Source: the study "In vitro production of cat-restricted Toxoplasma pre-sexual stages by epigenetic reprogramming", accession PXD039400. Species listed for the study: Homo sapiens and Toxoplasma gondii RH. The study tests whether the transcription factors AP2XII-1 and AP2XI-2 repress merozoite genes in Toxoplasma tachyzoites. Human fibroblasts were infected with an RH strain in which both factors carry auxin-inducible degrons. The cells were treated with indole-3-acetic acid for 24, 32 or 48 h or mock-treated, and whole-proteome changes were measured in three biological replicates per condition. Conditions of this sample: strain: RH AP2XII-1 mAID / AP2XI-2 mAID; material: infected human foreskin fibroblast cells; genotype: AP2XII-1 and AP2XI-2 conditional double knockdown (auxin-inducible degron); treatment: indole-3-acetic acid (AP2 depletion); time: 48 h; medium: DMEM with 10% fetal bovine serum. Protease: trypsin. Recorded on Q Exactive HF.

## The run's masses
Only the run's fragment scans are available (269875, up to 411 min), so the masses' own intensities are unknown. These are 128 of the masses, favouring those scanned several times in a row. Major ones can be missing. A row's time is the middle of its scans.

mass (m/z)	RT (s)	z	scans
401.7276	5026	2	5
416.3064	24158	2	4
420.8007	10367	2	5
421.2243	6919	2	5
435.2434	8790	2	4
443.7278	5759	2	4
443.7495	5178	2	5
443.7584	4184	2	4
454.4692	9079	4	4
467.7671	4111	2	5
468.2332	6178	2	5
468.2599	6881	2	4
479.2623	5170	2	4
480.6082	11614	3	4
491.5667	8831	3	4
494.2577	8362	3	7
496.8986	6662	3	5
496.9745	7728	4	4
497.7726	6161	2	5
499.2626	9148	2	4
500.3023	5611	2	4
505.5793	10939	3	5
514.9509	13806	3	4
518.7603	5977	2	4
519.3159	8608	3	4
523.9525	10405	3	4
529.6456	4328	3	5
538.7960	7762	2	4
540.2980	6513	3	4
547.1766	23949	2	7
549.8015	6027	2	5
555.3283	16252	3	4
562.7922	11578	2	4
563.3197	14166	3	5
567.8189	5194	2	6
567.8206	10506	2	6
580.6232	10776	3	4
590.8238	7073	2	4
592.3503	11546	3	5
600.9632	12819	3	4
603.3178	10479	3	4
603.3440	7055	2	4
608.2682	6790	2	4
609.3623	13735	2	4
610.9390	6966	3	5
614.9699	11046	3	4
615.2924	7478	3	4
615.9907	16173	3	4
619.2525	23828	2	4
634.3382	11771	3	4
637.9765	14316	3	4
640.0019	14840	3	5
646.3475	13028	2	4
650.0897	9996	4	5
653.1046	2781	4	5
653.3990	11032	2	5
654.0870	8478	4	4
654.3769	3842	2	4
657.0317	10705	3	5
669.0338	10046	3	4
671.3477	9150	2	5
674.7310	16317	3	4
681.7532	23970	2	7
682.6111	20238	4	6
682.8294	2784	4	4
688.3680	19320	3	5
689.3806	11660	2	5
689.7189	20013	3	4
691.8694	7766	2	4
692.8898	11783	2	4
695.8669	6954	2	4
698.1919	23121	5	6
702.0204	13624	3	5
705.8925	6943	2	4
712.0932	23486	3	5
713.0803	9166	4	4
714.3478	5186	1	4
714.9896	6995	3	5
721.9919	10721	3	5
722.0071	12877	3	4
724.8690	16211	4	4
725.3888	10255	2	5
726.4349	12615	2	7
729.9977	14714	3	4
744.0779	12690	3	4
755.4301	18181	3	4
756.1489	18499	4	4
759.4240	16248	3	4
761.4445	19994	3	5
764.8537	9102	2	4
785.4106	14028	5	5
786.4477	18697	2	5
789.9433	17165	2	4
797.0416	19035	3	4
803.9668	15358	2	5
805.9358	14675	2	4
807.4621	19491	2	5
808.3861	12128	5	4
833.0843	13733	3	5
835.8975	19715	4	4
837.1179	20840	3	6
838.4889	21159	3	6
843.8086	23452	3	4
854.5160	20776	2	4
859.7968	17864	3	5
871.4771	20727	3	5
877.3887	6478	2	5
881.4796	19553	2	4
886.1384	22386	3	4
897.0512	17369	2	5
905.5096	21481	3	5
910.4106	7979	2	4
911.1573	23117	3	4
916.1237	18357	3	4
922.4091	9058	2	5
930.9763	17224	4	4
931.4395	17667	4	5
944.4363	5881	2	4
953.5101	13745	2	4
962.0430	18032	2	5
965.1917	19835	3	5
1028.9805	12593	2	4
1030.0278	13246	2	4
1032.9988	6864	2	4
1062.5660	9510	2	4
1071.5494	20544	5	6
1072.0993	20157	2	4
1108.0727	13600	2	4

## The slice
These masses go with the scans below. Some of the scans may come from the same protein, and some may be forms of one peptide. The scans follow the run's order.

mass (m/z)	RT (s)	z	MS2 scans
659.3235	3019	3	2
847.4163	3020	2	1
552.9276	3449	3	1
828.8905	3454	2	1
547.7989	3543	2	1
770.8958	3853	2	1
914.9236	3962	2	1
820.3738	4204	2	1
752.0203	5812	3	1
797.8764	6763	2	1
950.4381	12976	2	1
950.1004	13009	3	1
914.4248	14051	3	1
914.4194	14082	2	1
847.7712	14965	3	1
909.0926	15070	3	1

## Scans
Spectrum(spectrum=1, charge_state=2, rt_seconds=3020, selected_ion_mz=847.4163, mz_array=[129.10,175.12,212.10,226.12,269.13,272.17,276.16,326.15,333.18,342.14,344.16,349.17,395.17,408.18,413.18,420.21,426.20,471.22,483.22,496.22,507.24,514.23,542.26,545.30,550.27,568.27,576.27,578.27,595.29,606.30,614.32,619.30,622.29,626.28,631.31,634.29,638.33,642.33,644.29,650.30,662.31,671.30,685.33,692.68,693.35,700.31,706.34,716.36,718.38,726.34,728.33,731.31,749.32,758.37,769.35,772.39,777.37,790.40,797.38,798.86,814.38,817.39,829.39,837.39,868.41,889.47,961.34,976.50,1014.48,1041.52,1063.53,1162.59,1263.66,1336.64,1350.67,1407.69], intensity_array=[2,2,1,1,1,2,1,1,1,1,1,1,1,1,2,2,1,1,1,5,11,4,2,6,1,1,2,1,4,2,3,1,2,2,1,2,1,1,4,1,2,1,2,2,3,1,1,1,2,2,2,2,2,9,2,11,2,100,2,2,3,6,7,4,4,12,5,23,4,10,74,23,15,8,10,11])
Marked peaks: 129.10: y(1)-H2O+, 269.13: b(4)-H2O+, 326.15: b(5)-H2O+, 333.18: y(3)+, 344.16: b(5)+, 413.18: b(6)-H2O+, 420.21: y(4)+, 507.24: y(5)+, 514.23: b(7)-H2O+, 606.30: y(6)+, 631.31: b(8)+, 693.35: y(7)+, 700.31: b(9)-H2O+, 772.39: y(8)-H2O+, 790.40: y(8)+, 889.47: y(9)+, 976.50: y(10)+, 1063.53: y(11)+, 1162.59: y(12)+, 1263.66: y(13)+, 1350.67: y(14)+, 1407.69: y(15)+
Peptide: AAGSGSTVSSVPSVSSGEK 0.99
Protein: DnaJ domain-containing protein (TGRH88_045740, A0A7J6K0E0, Toxoplasma gondii)

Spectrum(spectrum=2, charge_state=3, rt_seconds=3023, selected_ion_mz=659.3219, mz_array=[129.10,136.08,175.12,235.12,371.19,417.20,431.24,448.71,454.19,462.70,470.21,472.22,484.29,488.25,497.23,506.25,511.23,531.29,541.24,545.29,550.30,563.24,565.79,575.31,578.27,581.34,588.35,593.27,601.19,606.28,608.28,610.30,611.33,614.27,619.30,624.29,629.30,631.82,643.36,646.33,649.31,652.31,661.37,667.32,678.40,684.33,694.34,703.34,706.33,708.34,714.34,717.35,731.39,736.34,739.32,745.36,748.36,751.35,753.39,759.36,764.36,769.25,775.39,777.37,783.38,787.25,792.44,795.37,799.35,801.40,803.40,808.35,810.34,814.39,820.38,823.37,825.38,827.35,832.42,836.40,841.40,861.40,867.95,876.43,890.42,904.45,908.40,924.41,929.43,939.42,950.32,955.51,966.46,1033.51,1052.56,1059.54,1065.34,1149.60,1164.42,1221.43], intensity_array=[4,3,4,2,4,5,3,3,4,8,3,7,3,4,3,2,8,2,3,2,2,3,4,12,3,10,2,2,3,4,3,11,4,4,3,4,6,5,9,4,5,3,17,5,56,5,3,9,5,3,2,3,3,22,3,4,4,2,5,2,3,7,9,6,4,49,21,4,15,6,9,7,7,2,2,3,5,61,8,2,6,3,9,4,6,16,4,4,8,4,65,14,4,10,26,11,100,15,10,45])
Marked peaks: 129.10: y(1)-H2O+, 136.08: imm Y, 431.24: int(PPHV), 454.19: b(9)-NH3++, 462.70: b(9)++, 472.22: int(PPYN), 484.29: y(4)+, 511.23: b(5)+, 575.31: y(10)++, 581.34: y(5)+, 593.27: b(6)-NH3+, 610.30: b(6)+, 646.33: y(11)-H2O++, 649.31: b(7)-H2O+, 661.37: y(6)-NH3+, 667.32: b(7)+, 678.40: y(6)+, 706.33: int(PYNPPH), 792.44: y(7)+, 799.35: a(8)+, 827.35: b(8)+, 836.40: y(15)-H2O++, 924.41: b(9)+, 955.51: y(8)+, 1052.56: y(9)+, 1149.60: y(10)+
Peptide: GQTSHVGC(cam)PPYNPPHVTK 0.99
Protein: EGF family domain-containing protein (BN1205_013540, A0A125YRE7, Toxoplasma gondii)

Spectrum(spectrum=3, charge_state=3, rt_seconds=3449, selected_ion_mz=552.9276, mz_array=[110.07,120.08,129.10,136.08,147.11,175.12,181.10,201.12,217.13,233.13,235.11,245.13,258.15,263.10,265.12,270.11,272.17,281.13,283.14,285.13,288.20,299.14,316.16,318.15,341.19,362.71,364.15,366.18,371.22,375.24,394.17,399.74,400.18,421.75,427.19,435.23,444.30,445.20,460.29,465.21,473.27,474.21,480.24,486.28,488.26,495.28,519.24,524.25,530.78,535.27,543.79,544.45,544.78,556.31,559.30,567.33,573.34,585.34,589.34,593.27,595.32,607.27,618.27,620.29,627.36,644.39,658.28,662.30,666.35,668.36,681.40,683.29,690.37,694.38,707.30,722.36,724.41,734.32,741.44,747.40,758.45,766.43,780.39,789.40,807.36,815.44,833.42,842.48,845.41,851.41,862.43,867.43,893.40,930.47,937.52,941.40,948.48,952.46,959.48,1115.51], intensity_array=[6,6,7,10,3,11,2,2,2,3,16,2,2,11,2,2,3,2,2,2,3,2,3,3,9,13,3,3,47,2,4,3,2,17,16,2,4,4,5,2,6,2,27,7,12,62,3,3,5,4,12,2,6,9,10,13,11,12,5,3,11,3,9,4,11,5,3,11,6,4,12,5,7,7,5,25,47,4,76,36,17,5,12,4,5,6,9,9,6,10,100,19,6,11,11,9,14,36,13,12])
Marked peaks: 110.07: imm H, 120.08: imm F, 129.10: y(1)-H2O+, 136.08: imm Y, 147.11: y(1)+, 299.14: b(3)-H2O+, 341.19: y(3)+, 427.19: b(4)-H2O+, 445.20: b(4)+, 488.26: y(4)+, 524.25: b(5)-H2O+, 559.30: y(5)+, 662.30: y(11)-NH3++, 722.36: y(6)+, 851.41: y(7)+, 952.46: y(8)+, 1115.51: y(9)+
Peptide: QSTQPYTEYAFHGK 0.99
Protein: EGF family domain-containing protein (BN1205_013540, A0A125YRE7, Toxoplasma gondii)

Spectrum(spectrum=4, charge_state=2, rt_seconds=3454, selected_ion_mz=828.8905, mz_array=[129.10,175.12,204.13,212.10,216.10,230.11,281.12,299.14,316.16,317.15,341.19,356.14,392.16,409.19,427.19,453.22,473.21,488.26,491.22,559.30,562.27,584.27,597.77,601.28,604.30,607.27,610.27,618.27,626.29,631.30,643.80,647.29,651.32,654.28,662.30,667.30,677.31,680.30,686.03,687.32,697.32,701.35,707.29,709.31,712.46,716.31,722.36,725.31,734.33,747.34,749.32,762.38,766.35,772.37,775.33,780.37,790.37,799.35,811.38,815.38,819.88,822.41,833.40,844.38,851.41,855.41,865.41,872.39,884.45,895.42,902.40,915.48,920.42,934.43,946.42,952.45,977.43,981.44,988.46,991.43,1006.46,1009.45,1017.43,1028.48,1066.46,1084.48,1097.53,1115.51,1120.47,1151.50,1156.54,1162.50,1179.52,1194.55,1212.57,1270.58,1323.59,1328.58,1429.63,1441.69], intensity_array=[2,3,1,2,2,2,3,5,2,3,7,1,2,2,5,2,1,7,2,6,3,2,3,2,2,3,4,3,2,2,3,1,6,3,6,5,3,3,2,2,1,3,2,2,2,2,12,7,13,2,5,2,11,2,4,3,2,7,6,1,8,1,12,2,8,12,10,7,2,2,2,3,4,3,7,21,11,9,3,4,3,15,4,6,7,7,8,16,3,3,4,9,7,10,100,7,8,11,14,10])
The same neutral mass as scan 3, in a different charge state and at about the same time. Recurring here: that scan's y(3)+, y(4)+, y(5)+, y(6)+, y(7)+, y(8)+ and y(9)+.
Marked peaks: 129.10: y(1)-H2O+, 204.13: y(2)+, 212.10: int(TQ-H2O), 216.10: b(2)+, 230.11: int(TQ), 299.14: b(3)-H2O+, 317.15: b(3)+, 341.19: y(3)+, 427.19: b(4)-H2O+, 488.26: y(4)+, 559.30: y(5)+, 597.77: y(10)-H2O++, 662.30: y(11)-NH3++, 687.32: b(6)-H2O+, 722.36: y(6)+, 725.31: int(PYTEYA), 819.88: precursor-H2O++, 833.40: y(7)-H2O+, 851.41: y(7)+, 934.43: y(8)-H2O+, 952.45: y(8)+, 1115.51: y(9)+, 1151.50: b(10)-H2O+, 1194.55: y(10)-H2O+, 1212.57: y(10)+, 1323.59: y(11)-NH3+, 1441.69: y(12)+
Peptide: QSTQPYTEYAFHGK 0.99
Protein: EGF family domain-containing protein (BN1205_013540, A0A125YRE7, Toxoplasma gondii)

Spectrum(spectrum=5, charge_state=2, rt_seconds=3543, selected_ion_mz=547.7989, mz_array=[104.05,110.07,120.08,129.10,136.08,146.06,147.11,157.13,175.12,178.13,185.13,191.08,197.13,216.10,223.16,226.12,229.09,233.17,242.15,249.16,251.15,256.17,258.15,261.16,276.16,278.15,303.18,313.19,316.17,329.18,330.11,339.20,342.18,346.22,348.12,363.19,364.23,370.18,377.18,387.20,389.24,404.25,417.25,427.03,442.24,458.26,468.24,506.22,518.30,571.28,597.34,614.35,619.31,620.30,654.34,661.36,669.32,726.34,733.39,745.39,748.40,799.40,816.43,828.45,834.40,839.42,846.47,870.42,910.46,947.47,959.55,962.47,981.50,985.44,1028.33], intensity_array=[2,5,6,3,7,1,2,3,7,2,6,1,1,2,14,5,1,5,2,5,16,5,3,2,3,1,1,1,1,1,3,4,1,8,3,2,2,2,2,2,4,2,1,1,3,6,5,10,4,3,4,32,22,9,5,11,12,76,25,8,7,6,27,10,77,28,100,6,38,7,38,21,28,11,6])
Marked peaks: 136.08: imm Y, 157.13: a(2)+, 175.12: y(1)+, 185.13: b(2)+, 242.15: int(ALG), 256.17: b(3)+, 276.16: y(2)+, 313.19: int(AALG), 387.20: y(3)-H2O+, 669.32: y(5)+, 726.34: y(6)+, 839.42: y(7)+, 910.46: y(8)+, 981.50: y(9)+
Peptide: LAALGYTETR 0.99
Protein: DnaJ domain-containing protein (TGRH88_045740, A0A7J6K0E0, Toxoplasma gondii)

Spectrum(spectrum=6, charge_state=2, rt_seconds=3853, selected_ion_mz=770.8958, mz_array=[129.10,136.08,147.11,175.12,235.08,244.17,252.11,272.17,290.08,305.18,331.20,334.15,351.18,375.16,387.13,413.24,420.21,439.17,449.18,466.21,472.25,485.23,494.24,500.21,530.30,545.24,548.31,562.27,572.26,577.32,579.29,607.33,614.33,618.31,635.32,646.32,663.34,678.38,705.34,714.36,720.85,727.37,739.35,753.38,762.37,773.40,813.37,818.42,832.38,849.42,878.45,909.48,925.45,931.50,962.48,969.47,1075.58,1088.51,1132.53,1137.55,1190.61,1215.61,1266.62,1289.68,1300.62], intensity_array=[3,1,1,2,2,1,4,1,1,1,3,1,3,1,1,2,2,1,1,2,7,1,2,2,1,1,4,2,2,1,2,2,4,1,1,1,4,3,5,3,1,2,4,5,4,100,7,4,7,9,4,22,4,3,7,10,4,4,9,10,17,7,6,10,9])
Marked peaks: 129.10: y(1)-H2O+, 147.11: y(1)+, 235.08: b(2)-NH3+, 252.11: b(2)+, 305.18: y(3)+, 334.15: b(3)-NH3+, 351.18: b(3)+, 420.21: y(4)+, 449.18: b(4)-NH3+, 466.21: b(4)+, 530.30: y(5)-H2O+, 545.24: int(WDKD), 548.31: y(5)+, 562.27: b(5)-NH3+, 579.29: b(5)+, 663.34: y(6)+, 762.37: precursor-NH3++, 832.38: y(7)-NH3+, 849.42: y(7)+, 878.45: b(7)+, 962.48: y(8)+, 1075.58: y(9)+, 1190.61: y(10)+, 1289.68: y(11)+
Peptide: NHVDLIWDKDGTK 0.99
Protein: EGF family domain-containing protein (BN1205_013540, A0A125YRE7, Toxoplasma gondii)
Apparently also in the isolation window: FKDGYLISTGEPSK, charge 2, m/z 771.40; its peaks: 331.20: y(3)+, 618.31: y(6)+, 705.34: y(7)+, 818.42: y(8)+, 1266.62: y(12)+

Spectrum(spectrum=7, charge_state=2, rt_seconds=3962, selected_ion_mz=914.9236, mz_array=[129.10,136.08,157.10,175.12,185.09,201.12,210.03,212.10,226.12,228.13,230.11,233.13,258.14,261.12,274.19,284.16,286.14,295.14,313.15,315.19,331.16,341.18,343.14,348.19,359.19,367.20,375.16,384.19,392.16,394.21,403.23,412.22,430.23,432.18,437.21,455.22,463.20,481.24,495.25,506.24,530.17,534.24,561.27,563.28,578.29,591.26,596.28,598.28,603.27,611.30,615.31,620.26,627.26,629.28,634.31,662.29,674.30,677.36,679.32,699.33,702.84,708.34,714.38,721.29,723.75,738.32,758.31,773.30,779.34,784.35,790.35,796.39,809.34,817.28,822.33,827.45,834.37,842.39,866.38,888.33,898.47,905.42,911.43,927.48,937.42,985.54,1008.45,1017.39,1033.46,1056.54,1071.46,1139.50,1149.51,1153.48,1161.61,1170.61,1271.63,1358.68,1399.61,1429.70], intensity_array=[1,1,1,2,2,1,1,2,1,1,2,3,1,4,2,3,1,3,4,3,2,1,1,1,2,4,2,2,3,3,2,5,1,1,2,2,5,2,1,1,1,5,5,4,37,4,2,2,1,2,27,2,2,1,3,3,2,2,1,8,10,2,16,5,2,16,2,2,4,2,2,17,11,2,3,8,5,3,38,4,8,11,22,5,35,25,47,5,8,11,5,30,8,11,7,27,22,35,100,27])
Marked peaks: 129.10: y(1)-H2O+, 136.08: imm Y, 157.10: int(VG), 185.09: b(2)-H2O+, 201.12: int(TV), 212.10: int(PN), 226.12: int(GAP), 228.13: int(VGA), 233.13: int(PY-CO), 258.14: int(TVG), 261.12: int(PY), 284.16: b(3)-H2O+, 341.18: b(4)-H2O+, 359.19: b(4)+, 367.20: y(3)+, 375.16: int(PNY), 392.16: int(PYM), 430.23: b(5)+, 463.20: int(APYM), 481.24: y(4)+, 534.24: int(PYMAA), 561.27: y(5)-NH3+, 578.29: y(5)+, 591.26: int(PYMAAG), 721.29: y(6)-NH3+, 738.32: y(6)+, 866.38: y(8)+, 937.42: y(9)+, 1008.45: y(10)+, 1139.50: y(11)+, 1399.61: y(13)+
Peptide: TTVGAPYMAAGAC(cam)PNYGK 0.99
Protein: EGF family domain-containing protein (BN1205_013540, A0A125YRE7, Toxoplasma gondii)

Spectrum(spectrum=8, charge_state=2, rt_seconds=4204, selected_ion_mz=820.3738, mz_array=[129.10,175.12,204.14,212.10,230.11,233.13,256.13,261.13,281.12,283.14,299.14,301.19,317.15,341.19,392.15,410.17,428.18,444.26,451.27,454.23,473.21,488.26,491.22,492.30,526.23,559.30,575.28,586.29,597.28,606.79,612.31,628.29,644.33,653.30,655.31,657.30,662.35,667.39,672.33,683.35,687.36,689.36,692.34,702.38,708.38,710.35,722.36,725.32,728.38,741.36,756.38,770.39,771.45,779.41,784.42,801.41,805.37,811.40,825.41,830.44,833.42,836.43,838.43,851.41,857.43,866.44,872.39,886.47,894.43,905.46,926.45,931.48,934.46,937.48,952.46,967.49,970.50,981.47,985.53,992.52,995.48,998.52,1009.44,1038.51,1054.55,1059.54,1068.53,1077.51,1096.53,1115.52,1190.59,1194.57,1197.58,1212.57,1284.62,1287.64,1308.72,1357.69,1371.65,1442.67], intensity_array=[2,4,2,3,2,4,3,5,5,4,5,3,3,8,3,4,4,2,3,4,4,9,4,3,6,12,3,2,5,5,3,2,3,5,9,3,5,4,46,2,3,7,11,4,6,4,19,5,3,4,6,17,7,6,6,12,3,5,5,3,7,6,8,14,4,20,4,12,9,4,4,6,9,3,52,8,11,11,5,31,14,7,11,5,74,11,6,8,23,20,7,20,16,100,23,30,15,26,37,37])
Compared with scan 3, this peptide measures about 17.03 Da lighter. Shared peaks include that scan's y(3)+, y(4)+, y(5)+, y(6)+, y(7)+, y(8)+ and y(9)+. Moved by the same mass: scan 3's b(4)+ to 428.18.
Marked peaks: 129.10: y(1)-H2O+, 204.14: y(2)+, 299.14: int(STQ-H2O), 317.15: int(STQ), 341.19: y(3)+, 410.17: b(4)-H2O+, 428.18: b(4)+, 488.26: y(4)+, 559.30: y(5)+, 606.79: y(10)++, 722.36: y(6)+, 851.41: y(7)+, 934.46: y(8)-H2O+, 952.46: y(8)+, 1115.52: y(9)+, 1194.57: y(10)-H2O+, 1212.57: y(10)+
Peptide: (pyro)-QSTQPYTEYAFHGK 0.99
Protein: EGF family domain-containing protein (BN1205_013540, A0A125YRE7, Toxoplasma gondii)

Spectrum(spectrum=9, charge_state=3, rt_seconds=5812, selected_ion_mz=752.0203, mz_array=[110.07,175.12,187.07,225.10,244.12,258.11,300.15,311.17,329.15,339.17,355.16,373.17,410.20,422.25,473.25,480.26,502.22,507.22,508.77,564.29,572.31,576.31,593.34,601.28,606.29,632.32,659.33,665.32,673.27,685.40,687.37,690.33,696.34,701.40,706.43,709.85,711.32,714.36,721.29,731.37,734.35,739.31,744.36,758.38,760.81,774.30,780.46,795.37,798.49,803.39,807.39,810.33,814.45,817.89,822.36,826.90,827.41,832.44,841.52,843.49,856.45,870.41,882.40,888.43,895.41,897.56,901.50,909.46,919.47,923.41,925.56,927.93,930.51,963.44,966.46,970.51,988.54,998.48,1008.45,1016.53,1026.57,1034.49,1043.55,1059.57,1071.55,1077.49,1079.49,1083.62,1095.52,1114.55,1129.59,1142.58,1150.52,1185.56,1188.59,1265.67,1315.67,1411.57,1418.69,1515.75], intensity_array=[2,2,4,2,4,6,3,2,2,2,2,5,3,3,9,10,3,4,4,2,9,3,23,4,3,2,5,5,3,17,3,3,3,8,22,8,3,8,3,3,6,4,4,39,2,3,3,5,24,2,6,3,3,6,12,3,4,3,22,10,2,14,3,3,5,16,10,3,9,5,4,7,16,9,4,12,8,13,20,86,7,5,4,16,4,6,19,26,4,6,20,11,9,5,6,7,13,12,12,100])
Marked peaks: 110.07: imm H, 175.12: y(1)+, 187.07: b(2)+, 258.11: b(3)+, 329.15: b(4)+, 422.25: y(7)++, 480.26: y(4)+, 576.31: y(5)-NH3+, 593.34: y(5)+, 659.33: y(11)++, 706.43: y(6)+, 709.85: y(12)++, 721.29: b(8)-H2O+, 739.31: b(8)+, 758.38: y(13)++, 817.89: y(14)-H2O++, 822.36: b(16)-H2O++, 826.90: y(14)++, 843.49: y(7)+, 870.41: y(15)++, 927.93: y(16)++, 930.51: y(8)+, 963.44: y(17)++, 1034.49: y(19)++, 1059.57: y(9)+, 1188.59: y(10)+, 1411.57: b(14)+, 1418.69: y(12)+, 1515.75: y(13)+
Peptide: ADAAADSHPTEEESHLISAFR 0.99
Protein: DnaJ domain-containing protein (TGRH88_045740, A0A7J6K0E0, Toxoplasma gondii)

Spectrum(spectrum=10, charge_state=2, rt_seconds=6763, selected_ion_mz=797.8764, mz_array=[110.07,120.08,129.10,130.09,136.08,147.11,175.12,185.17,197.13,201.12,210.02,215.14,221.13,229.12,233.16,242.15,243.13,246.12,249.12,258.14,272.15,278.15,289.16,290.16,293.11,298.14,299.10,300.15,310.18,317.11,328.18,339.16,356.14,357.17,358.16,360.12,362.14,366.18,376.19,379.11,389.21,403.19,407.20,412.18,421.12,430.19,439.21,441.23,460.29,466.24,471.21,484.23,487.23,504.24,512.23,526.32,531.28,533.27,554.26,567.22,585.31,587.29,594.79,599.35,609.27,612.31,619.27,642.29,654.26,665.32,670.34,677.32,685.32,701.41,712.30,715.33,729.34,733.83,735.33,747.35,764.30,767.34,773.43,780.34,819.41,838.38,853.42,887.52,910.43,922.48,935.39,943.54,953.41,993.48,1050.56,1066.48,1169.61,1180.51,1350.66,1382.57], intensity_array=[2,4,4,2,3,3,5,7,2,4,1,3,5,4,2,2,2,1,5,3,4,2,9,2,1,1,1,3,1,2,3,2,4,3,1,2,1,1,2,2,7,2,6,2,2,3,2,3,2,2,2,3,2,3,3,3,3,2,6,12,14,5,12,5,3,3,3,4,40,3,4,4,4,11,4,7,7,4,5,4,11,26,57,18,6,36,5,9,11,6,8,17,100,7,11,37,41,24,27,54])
Marked peaks: 129.10: y(1)-H2O+, 130.09: y(1)-NH3+, 147.11: y(1)+, 185.17: a(2)+, 201.12: int(LS), 229.12: int(LD), 258.14: y(2)-H2O+, 299.10: int(DSN-H2O), 300.15: int(IDA), 310.18: b(3)-H2O+, 317.11: int(DSN), 328.18: b(3)+, 379.11: int(SC(cam)M), 407.20: y(3)+, 421.12: int(C(cam)ME), 430.19: int(LDSN), 512.23: b(5)-NH3+, 567.22: y(4)+, 654.26: y(5)+, 767.34: y(6)+, 838.38: y(7)+, 935.39: y(8)-H2O+, 953.41: y(8)+, 1066.48: y(9)+, 1382.57: y(12)+
Peptide: VLDSNIDALSC(cam)MEK 0.99
Protein: DnaJ domain-containing protein (TGRH88_045740, A0A7J6K0E0, Toxoplasma gondii)

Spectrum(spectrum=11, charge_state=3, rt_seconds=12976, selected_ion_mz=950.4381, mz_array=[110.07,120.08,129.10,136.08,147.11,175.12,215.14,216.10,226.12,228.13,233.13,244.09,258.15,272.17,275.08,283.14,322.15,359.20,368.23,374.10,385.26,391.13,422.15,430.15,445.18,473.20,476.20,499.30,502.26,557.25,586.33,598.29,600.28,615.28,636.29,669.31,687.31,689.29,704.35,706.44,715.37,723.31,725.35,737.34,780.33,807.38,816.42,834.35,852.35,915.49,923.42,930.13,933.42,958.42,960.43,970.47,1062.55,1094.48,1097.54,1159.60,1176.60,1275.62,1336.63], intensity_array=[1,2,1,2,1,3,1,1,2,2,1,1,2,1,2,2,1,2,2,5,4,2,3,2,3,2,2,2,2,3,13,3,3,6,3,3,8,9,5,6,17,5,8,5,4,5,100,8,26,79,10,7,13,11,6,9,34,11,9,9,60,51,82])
Marked peaks: 120.08: imm F, 175.12: y(1)+, 216.10: a(2)+, 244.09: b(2)+, 258.15: int(KE), 275.08: int(C(cam)N), 368.23: y(3)-NH3+, 374.10: b(3)-NH3+, 385.26: y(3)+, 391.13: b(3)+, 422.15: int(C(cam)NF), 473.20: b(8)-H2O++, 499.30: y(4)+, 586.33: y(5)+, 715.37: y(6)+, 816.42: y(7)+, 915.49: y(8)+, 1062.55: y(9)+, 1176.60: y(10)+, 1336.63: y(11)+
Peptide: QDM(ox)VTDKEFDSTVC(cam)NFVTESNPLR at M+1 0.99
Protein: EGF family domain-containing protein (BN1205_013540, A0A125YRE7, Toxoplasma gondii)

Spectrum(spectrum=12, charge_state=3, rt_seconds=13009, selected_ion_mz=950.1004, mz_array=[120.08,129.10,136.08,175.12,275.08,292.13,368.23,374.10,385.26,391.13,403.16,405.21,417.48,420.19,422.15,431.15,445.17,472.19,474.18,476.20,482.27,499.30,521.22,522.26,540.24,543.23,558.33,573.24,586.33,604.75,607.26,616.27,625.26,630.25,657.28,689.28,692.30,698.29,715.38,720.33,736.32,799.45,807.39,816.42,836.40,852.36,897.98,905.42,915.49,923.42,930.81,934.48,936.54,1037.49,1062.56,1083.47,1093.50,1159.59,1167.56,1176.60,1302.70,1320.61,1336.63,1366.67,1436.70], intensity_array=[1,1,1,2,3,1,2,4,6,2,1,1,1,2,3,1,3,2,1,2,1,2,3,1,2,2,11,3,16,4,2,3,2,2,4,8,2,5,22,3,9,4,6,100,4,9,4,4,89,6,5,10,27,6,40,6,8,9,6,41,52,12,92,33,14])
Marked peaks: 120.08: imm F, 175.12: y(1)+, 275.08: int(C(cam)N), 368.23: y(3)-NH3+, 374.10: b(3)-NH3+, 385.26: y(3)+, 391.13: b(3)+, 405.21: int(KEF), 422.15: int(C(cam)NF), 472.19: b(4)-H2O+, 482.27: y(4)-NH3+, 499.30: y(4)+, 573.24: b(5)-H2O+, 586.33: y(5)+, 604.75: b(10)-NH3++, 698.29: b(12)-H2O++, 715.38: y(6)+, 816.42: y(7)+, 915.49: y(8)+, 1062.56: y(9)+, 1159.59: y(10)-NH3+, 1176.60: y(10)+, 1336.63: y(11)+
Peptide: QDM(ox)VTDKEFDSTVC(cam)NFVTESNPLR 0.90
Protein: EGF family domain-containing protein (BN1205_013540, A0A125YRE7, Toxoplasma gondii)

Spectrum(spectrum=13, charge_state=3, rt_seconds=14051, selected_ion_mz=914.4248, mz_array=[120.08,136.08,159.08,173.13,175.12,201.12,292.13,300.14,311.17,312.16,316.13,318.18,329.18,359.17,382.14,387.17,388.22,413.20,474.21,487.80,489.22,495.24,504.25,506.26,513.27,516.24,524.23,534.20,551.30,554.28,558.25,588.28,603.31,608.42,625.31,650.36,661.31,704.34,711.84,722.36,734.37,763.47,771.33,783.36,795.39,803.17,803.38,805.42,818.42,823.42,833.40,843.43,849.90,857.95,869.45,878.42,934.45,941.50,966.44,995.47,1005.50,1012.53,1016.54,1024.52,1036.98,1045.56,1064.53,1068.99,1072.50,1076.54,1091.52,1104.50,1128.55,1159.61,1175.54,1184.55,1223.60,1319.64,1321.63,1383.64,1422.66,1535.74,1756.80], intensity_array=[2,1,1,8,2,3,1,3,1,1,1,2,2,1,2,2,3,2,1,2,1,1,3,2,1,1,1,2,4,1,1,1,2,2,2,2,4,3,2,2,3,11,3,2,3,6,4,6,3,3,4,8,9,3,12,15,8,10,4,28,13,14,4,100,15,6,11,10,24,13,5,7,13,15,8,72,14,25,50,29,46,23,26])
Marked peaks: 120.08: imm F, 136.08: imm Y, 173.13: a(2)+, 175.12: y(1)+, 201.12: b(2)+, 292.13: int(YAG), 312.16: b(3)-H2O+, 382.14: int(AM(ox)Y), 504.25: y(8)-NH3++, 551.30: y(4)+, 588.28: int(PYNVN), 650.36: y(5)+, 661.31: y(10)++, 878.42: y(14)++, 995.47: y(16)++, 1024.52: y(8)+, 1036.98: y(17)-CH4SO++, 1068.99: y(17)++, 1072.50: y(18)-CH4SO++, 1104.50: y(18)++, 1184.55: y(9)+, 1321.63: y(10)+, 1422.66: y(11)+, 1535.74: y(12)+
Peptide: SIEGFAM(ox)YAGYLTHC(cam)PYNVNVYR 0.99
Protein: EGF family domain-containing protein (BN1205_013540, A0A125YRE7, Toxoplasma gondii)

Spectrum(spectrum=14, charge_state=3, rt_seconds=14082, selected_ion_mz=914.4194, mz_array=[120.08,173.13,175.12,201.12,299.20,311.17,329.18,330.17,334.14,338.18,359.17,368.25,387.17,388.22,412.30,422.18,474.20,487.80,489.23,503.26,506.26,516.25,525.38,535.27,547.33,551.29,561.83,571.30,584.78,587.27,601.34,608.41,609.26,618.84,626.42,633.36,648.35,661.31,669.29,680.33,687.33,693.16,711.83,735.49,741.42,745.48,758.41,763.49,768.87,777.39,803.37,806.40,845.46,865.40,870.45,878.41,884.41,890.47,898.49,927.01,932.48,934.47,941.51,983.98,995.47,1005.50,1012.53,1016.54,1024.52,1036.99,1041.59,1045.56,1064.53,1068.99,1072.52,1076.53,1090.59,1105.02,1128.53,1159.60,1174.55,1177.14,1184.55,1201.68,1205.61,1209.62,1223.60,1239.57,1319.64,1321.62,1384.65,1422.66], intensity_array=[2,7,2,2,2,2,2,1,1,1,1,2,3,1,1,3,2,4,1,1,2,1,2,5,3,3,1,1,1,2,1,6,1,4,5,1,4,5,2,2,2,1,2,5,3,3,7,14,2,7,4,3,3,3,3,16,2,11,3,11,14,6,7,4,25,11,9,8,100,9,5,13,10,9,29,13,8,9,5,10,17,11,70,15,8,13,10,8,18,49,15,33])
The same precursor as scan 13. Shared peaks include that scan's y(8)+, y(9)+, y(10)+, y(10)++, y(11)+, y(14)++, y(16)++ and y(17)++.
Marked peaks: 120.08: imm F, 173.13: a(2)+, 175.12: y(1)+, 201.12: b(2)+, 330.17: b(3)+, 334.14: int(EGF), 338.18: y(2)+, 516.25: b(5)-H2O+, 551.29: y(4)+, 661.31: y(10)++, 711.83: y(11)++, 878.41: y(14)++, 995.47: y(16)++, 1024.52: y(8)+, 1036.99: y(17)-CH4SO++, 1068.99: y(17)++, 1184.55: y(9)+, 1321.62: y(10)+, 1422.66: y(11)+
Peptide: SIEGFAM(ox)YAGYLTHC(cam)PYNVNVYR 0.99
Protein: EGF family domain-containing protein (BN1205_013540, A0A125YRE7, Toxoplasma gondii)

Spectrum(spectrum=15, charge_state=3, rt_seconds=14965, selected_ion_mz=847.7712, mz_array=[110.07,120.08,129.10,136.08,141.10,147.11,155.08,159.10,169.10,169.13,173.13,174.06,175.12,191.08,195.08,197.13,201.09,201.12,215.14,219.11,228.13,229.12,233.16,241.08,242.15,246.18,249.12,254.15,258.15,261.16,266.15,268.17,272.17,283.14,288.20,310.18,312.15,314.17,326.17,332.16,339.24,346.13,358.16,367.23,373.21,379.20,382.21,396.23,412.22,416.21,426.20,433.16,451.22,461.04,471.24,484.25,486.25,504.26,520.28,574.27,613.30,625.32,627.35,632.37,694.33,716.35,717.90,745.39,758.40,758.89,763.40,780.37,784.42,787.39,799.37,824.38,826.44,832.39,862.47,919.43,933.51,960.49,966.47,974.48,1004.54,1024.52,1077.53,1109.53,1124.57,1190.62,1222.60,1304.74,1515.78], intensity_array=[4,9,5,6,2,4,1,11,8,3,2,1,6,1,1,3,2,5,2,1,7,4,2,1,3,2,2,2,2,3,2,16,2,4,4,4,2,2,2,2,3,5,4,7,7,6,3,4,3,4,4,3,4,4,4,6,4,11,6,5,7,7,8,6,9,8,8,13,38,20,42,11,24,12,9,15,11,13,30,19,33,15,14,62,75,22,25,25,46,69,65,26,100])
Marked peaks: 129.10: y(1)-H2O+, 141.10: int(PA-CO), 147.11: y(1)+, 169.10: int(PA), 201.12: int(DL-CO), 228.13: b(2)+, 229.12: int(DL), 242.15: int(AAV), 246.18: y(2)+, 258.15: int(KE), 268.17: int(PAV), 283.14: int(NPA), 326.17: int(PDL), 346.13: int(SEE), 358.16: int(EEV), 367.23: int(PAVV), 379.20: b(4)-NH3+, 382.21: y(6)++, 396.23: b(4)+, 433.16: int(SEES), 486.25: y(4)-H2O+, 504.26: y(4)+, 632.37: y(5)+, 745.39: y(6)-H2O+, 758.40: y(13)++, 763.40: y(6)+, 862.47: y(7)+, 933.51: y(8)+, 974.48: y(17)++, 1004.54: y(9)+, 1190.62: y(10)+, 1515.78: y(13)+
Peptide: LNPAVVSEESPDLWAAVMKEEVK 0.99
Protein: DnaJ domain-containing protein (TGRH88_045740, A0A7J6K0E0, Toxoplasma gondii)

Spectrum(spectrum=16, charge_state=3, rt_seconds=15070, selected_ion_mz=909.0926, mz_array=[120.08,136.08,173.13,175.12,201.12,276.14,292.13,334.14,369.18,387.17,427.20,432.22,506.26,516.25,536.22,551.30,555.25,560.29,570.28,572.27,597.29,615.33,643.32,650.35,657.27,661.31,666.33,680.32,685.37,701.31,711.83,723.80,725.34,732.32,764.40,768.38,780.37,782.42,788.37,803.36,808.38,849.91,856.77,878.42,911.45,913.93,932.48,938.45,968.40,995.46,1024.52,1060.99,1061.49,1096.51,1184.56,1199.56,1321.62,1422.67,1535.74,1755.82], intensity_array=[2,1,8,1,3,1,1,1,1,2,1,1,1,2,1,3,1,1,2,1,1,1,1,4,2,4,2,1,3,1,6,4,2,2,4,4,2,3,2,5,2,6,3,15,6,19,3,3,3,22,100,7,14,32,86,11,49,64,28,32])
Compared with scan 14, the neutral mass is about 15.98 Da lighter. The peaks in common include that scan's y(8)+, y(9)+, y(10)+, y(10)++, y(11)+, y(11)++, y(14)++ and y(16)++. Moved by the same mass, divided by the ion's charge: that scan's y(17)++ to 1060.99.
Marked peaks: 120.08: imm F, 136.08: imm Y, 173.13: a(2)+, 175.12: y(1)+, 201.12: b(2)+, 276.14: int(GFA), 292.13: int(YAG), 334.14: int(EGF), 369.18: b(4)-H2O+, 516.25: b(5)-H2O+, 551.30: y(4)+, 650.35: y(5)+, 661.31: y(10)++, 711.83: y(11)++, 764.40: y(6)+, 768.38: y(12)++, 849.91: y(13)++, 878.42: y(14)++, 913.93: y(15)++, 995.46: y(16)++, 1024.52: y(8)+, 1060.99: y(17)++, 1061.49: y(17)++ isotope, 1096.51: y(18)++, 1184.56: y(9)+, 1321.62: y(10)+, 1422.67: y(11)+, 1535.74: y(12)+, 1755.82: y(14)+
Peptide: SIEGFAMYAGYLTHC(cam)PYNVNVYR 0.99
Protein: EGF family domain-containing protein (BN1205_013540, A0A125YRE7, Toxoplasma gondii)

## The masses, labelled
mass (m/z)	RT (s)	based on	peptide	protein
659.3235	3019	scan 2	GQTSHVGC(cam)PPYNPPHVTK	EGF family domain-containing protein (A0A125YRE7)
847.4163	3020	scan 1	AAGSGSTVSSVPSVSSGEK	DnaJ domain-containing protein (A0A7J6K0E0)
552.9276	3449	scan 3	QSTQPYTEYAFHGK	EGF family domain-containing protein (A0A125YRE7)
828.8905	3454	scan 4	QSTQPYTEYAFHGK	EGF family domain-containing protein (A0A125YRE7)
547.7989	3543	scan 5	LAALGYTETR	DnaJ domain-containing protein (A0A7J6K0E0)
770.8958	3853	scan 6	NHVDLIWDKDGTK	EGF family domain-containing protein (A0A125YRE7)
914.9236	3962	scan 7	TTVGAPYMAAGAC(cam)PNYGK	EGF family domain-containing protein (A0A125YRE7)
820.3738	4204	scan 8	(pyro)-QSTQPYTEYAFHGK	EGF family domain-containing protein (A0A125YRE7)
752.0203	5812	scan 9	ADAAADSHPTEEESHLISAFR	DnaJ domain-containing protein (A0A7J6K0E0)
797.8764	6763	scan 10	VLDSNIDALSC(cam)MEK	DnaJ domain-containing protein (A0A7J6K0E0)
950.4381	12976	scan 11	QDM(ox)VTDKEFDSTVC(cam)NFVTESNPLR at M+1	EGF family domain-containing protein (A0A125YRE7)
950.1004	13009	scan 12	QDM(ox)VTDKEFDSTVC(cam)NFVTESNPLR	EGF family domain-containing protein (A0A125YRE7)
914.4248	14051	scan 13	SIEGFAM(ox)YAGYLTHC(cam)PYNVNVYR	EGF family domain-containing protein (A0A125YRE7)
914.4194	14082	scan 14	SIEGFAM(ox)YAGYLTHC(cam)PYNVNVYR	EGF family domain-containing protein (A0A125YRE7)
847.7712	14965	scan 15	LNPAVVSEESPDLWAAVMKEEVK	DnaJ domain-containing protein (A0A7J6K0E0)
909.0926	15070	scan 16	SIEGFAMYAGYLTHC(cam)PYNVNVYR	EGF family domain-containing protein (A0A125YRE7)

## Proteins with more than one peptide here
- Scans 1, 5, 9, 10 and 15: 5 peptides of DnaJ domain-containing protein (TGRH88_045740, A0A7J6K0E0, Toxoplasma gondii). These scans cover residues 241-254, 278-298, 302-320, 337-346 and 354-376 of its 443 residues.
- Scans 2, 3, 4, 6, 7, 8, 11, 12, 13, 14 and 16: 6 peptides of EGF family domain-containing protein (BN1205_013540, A0A125YRE7, Toxoplasma gondii). These scans cover residues 76-88, 135-152, 199-245, 253-266 and 276-293 of its 1148 residues.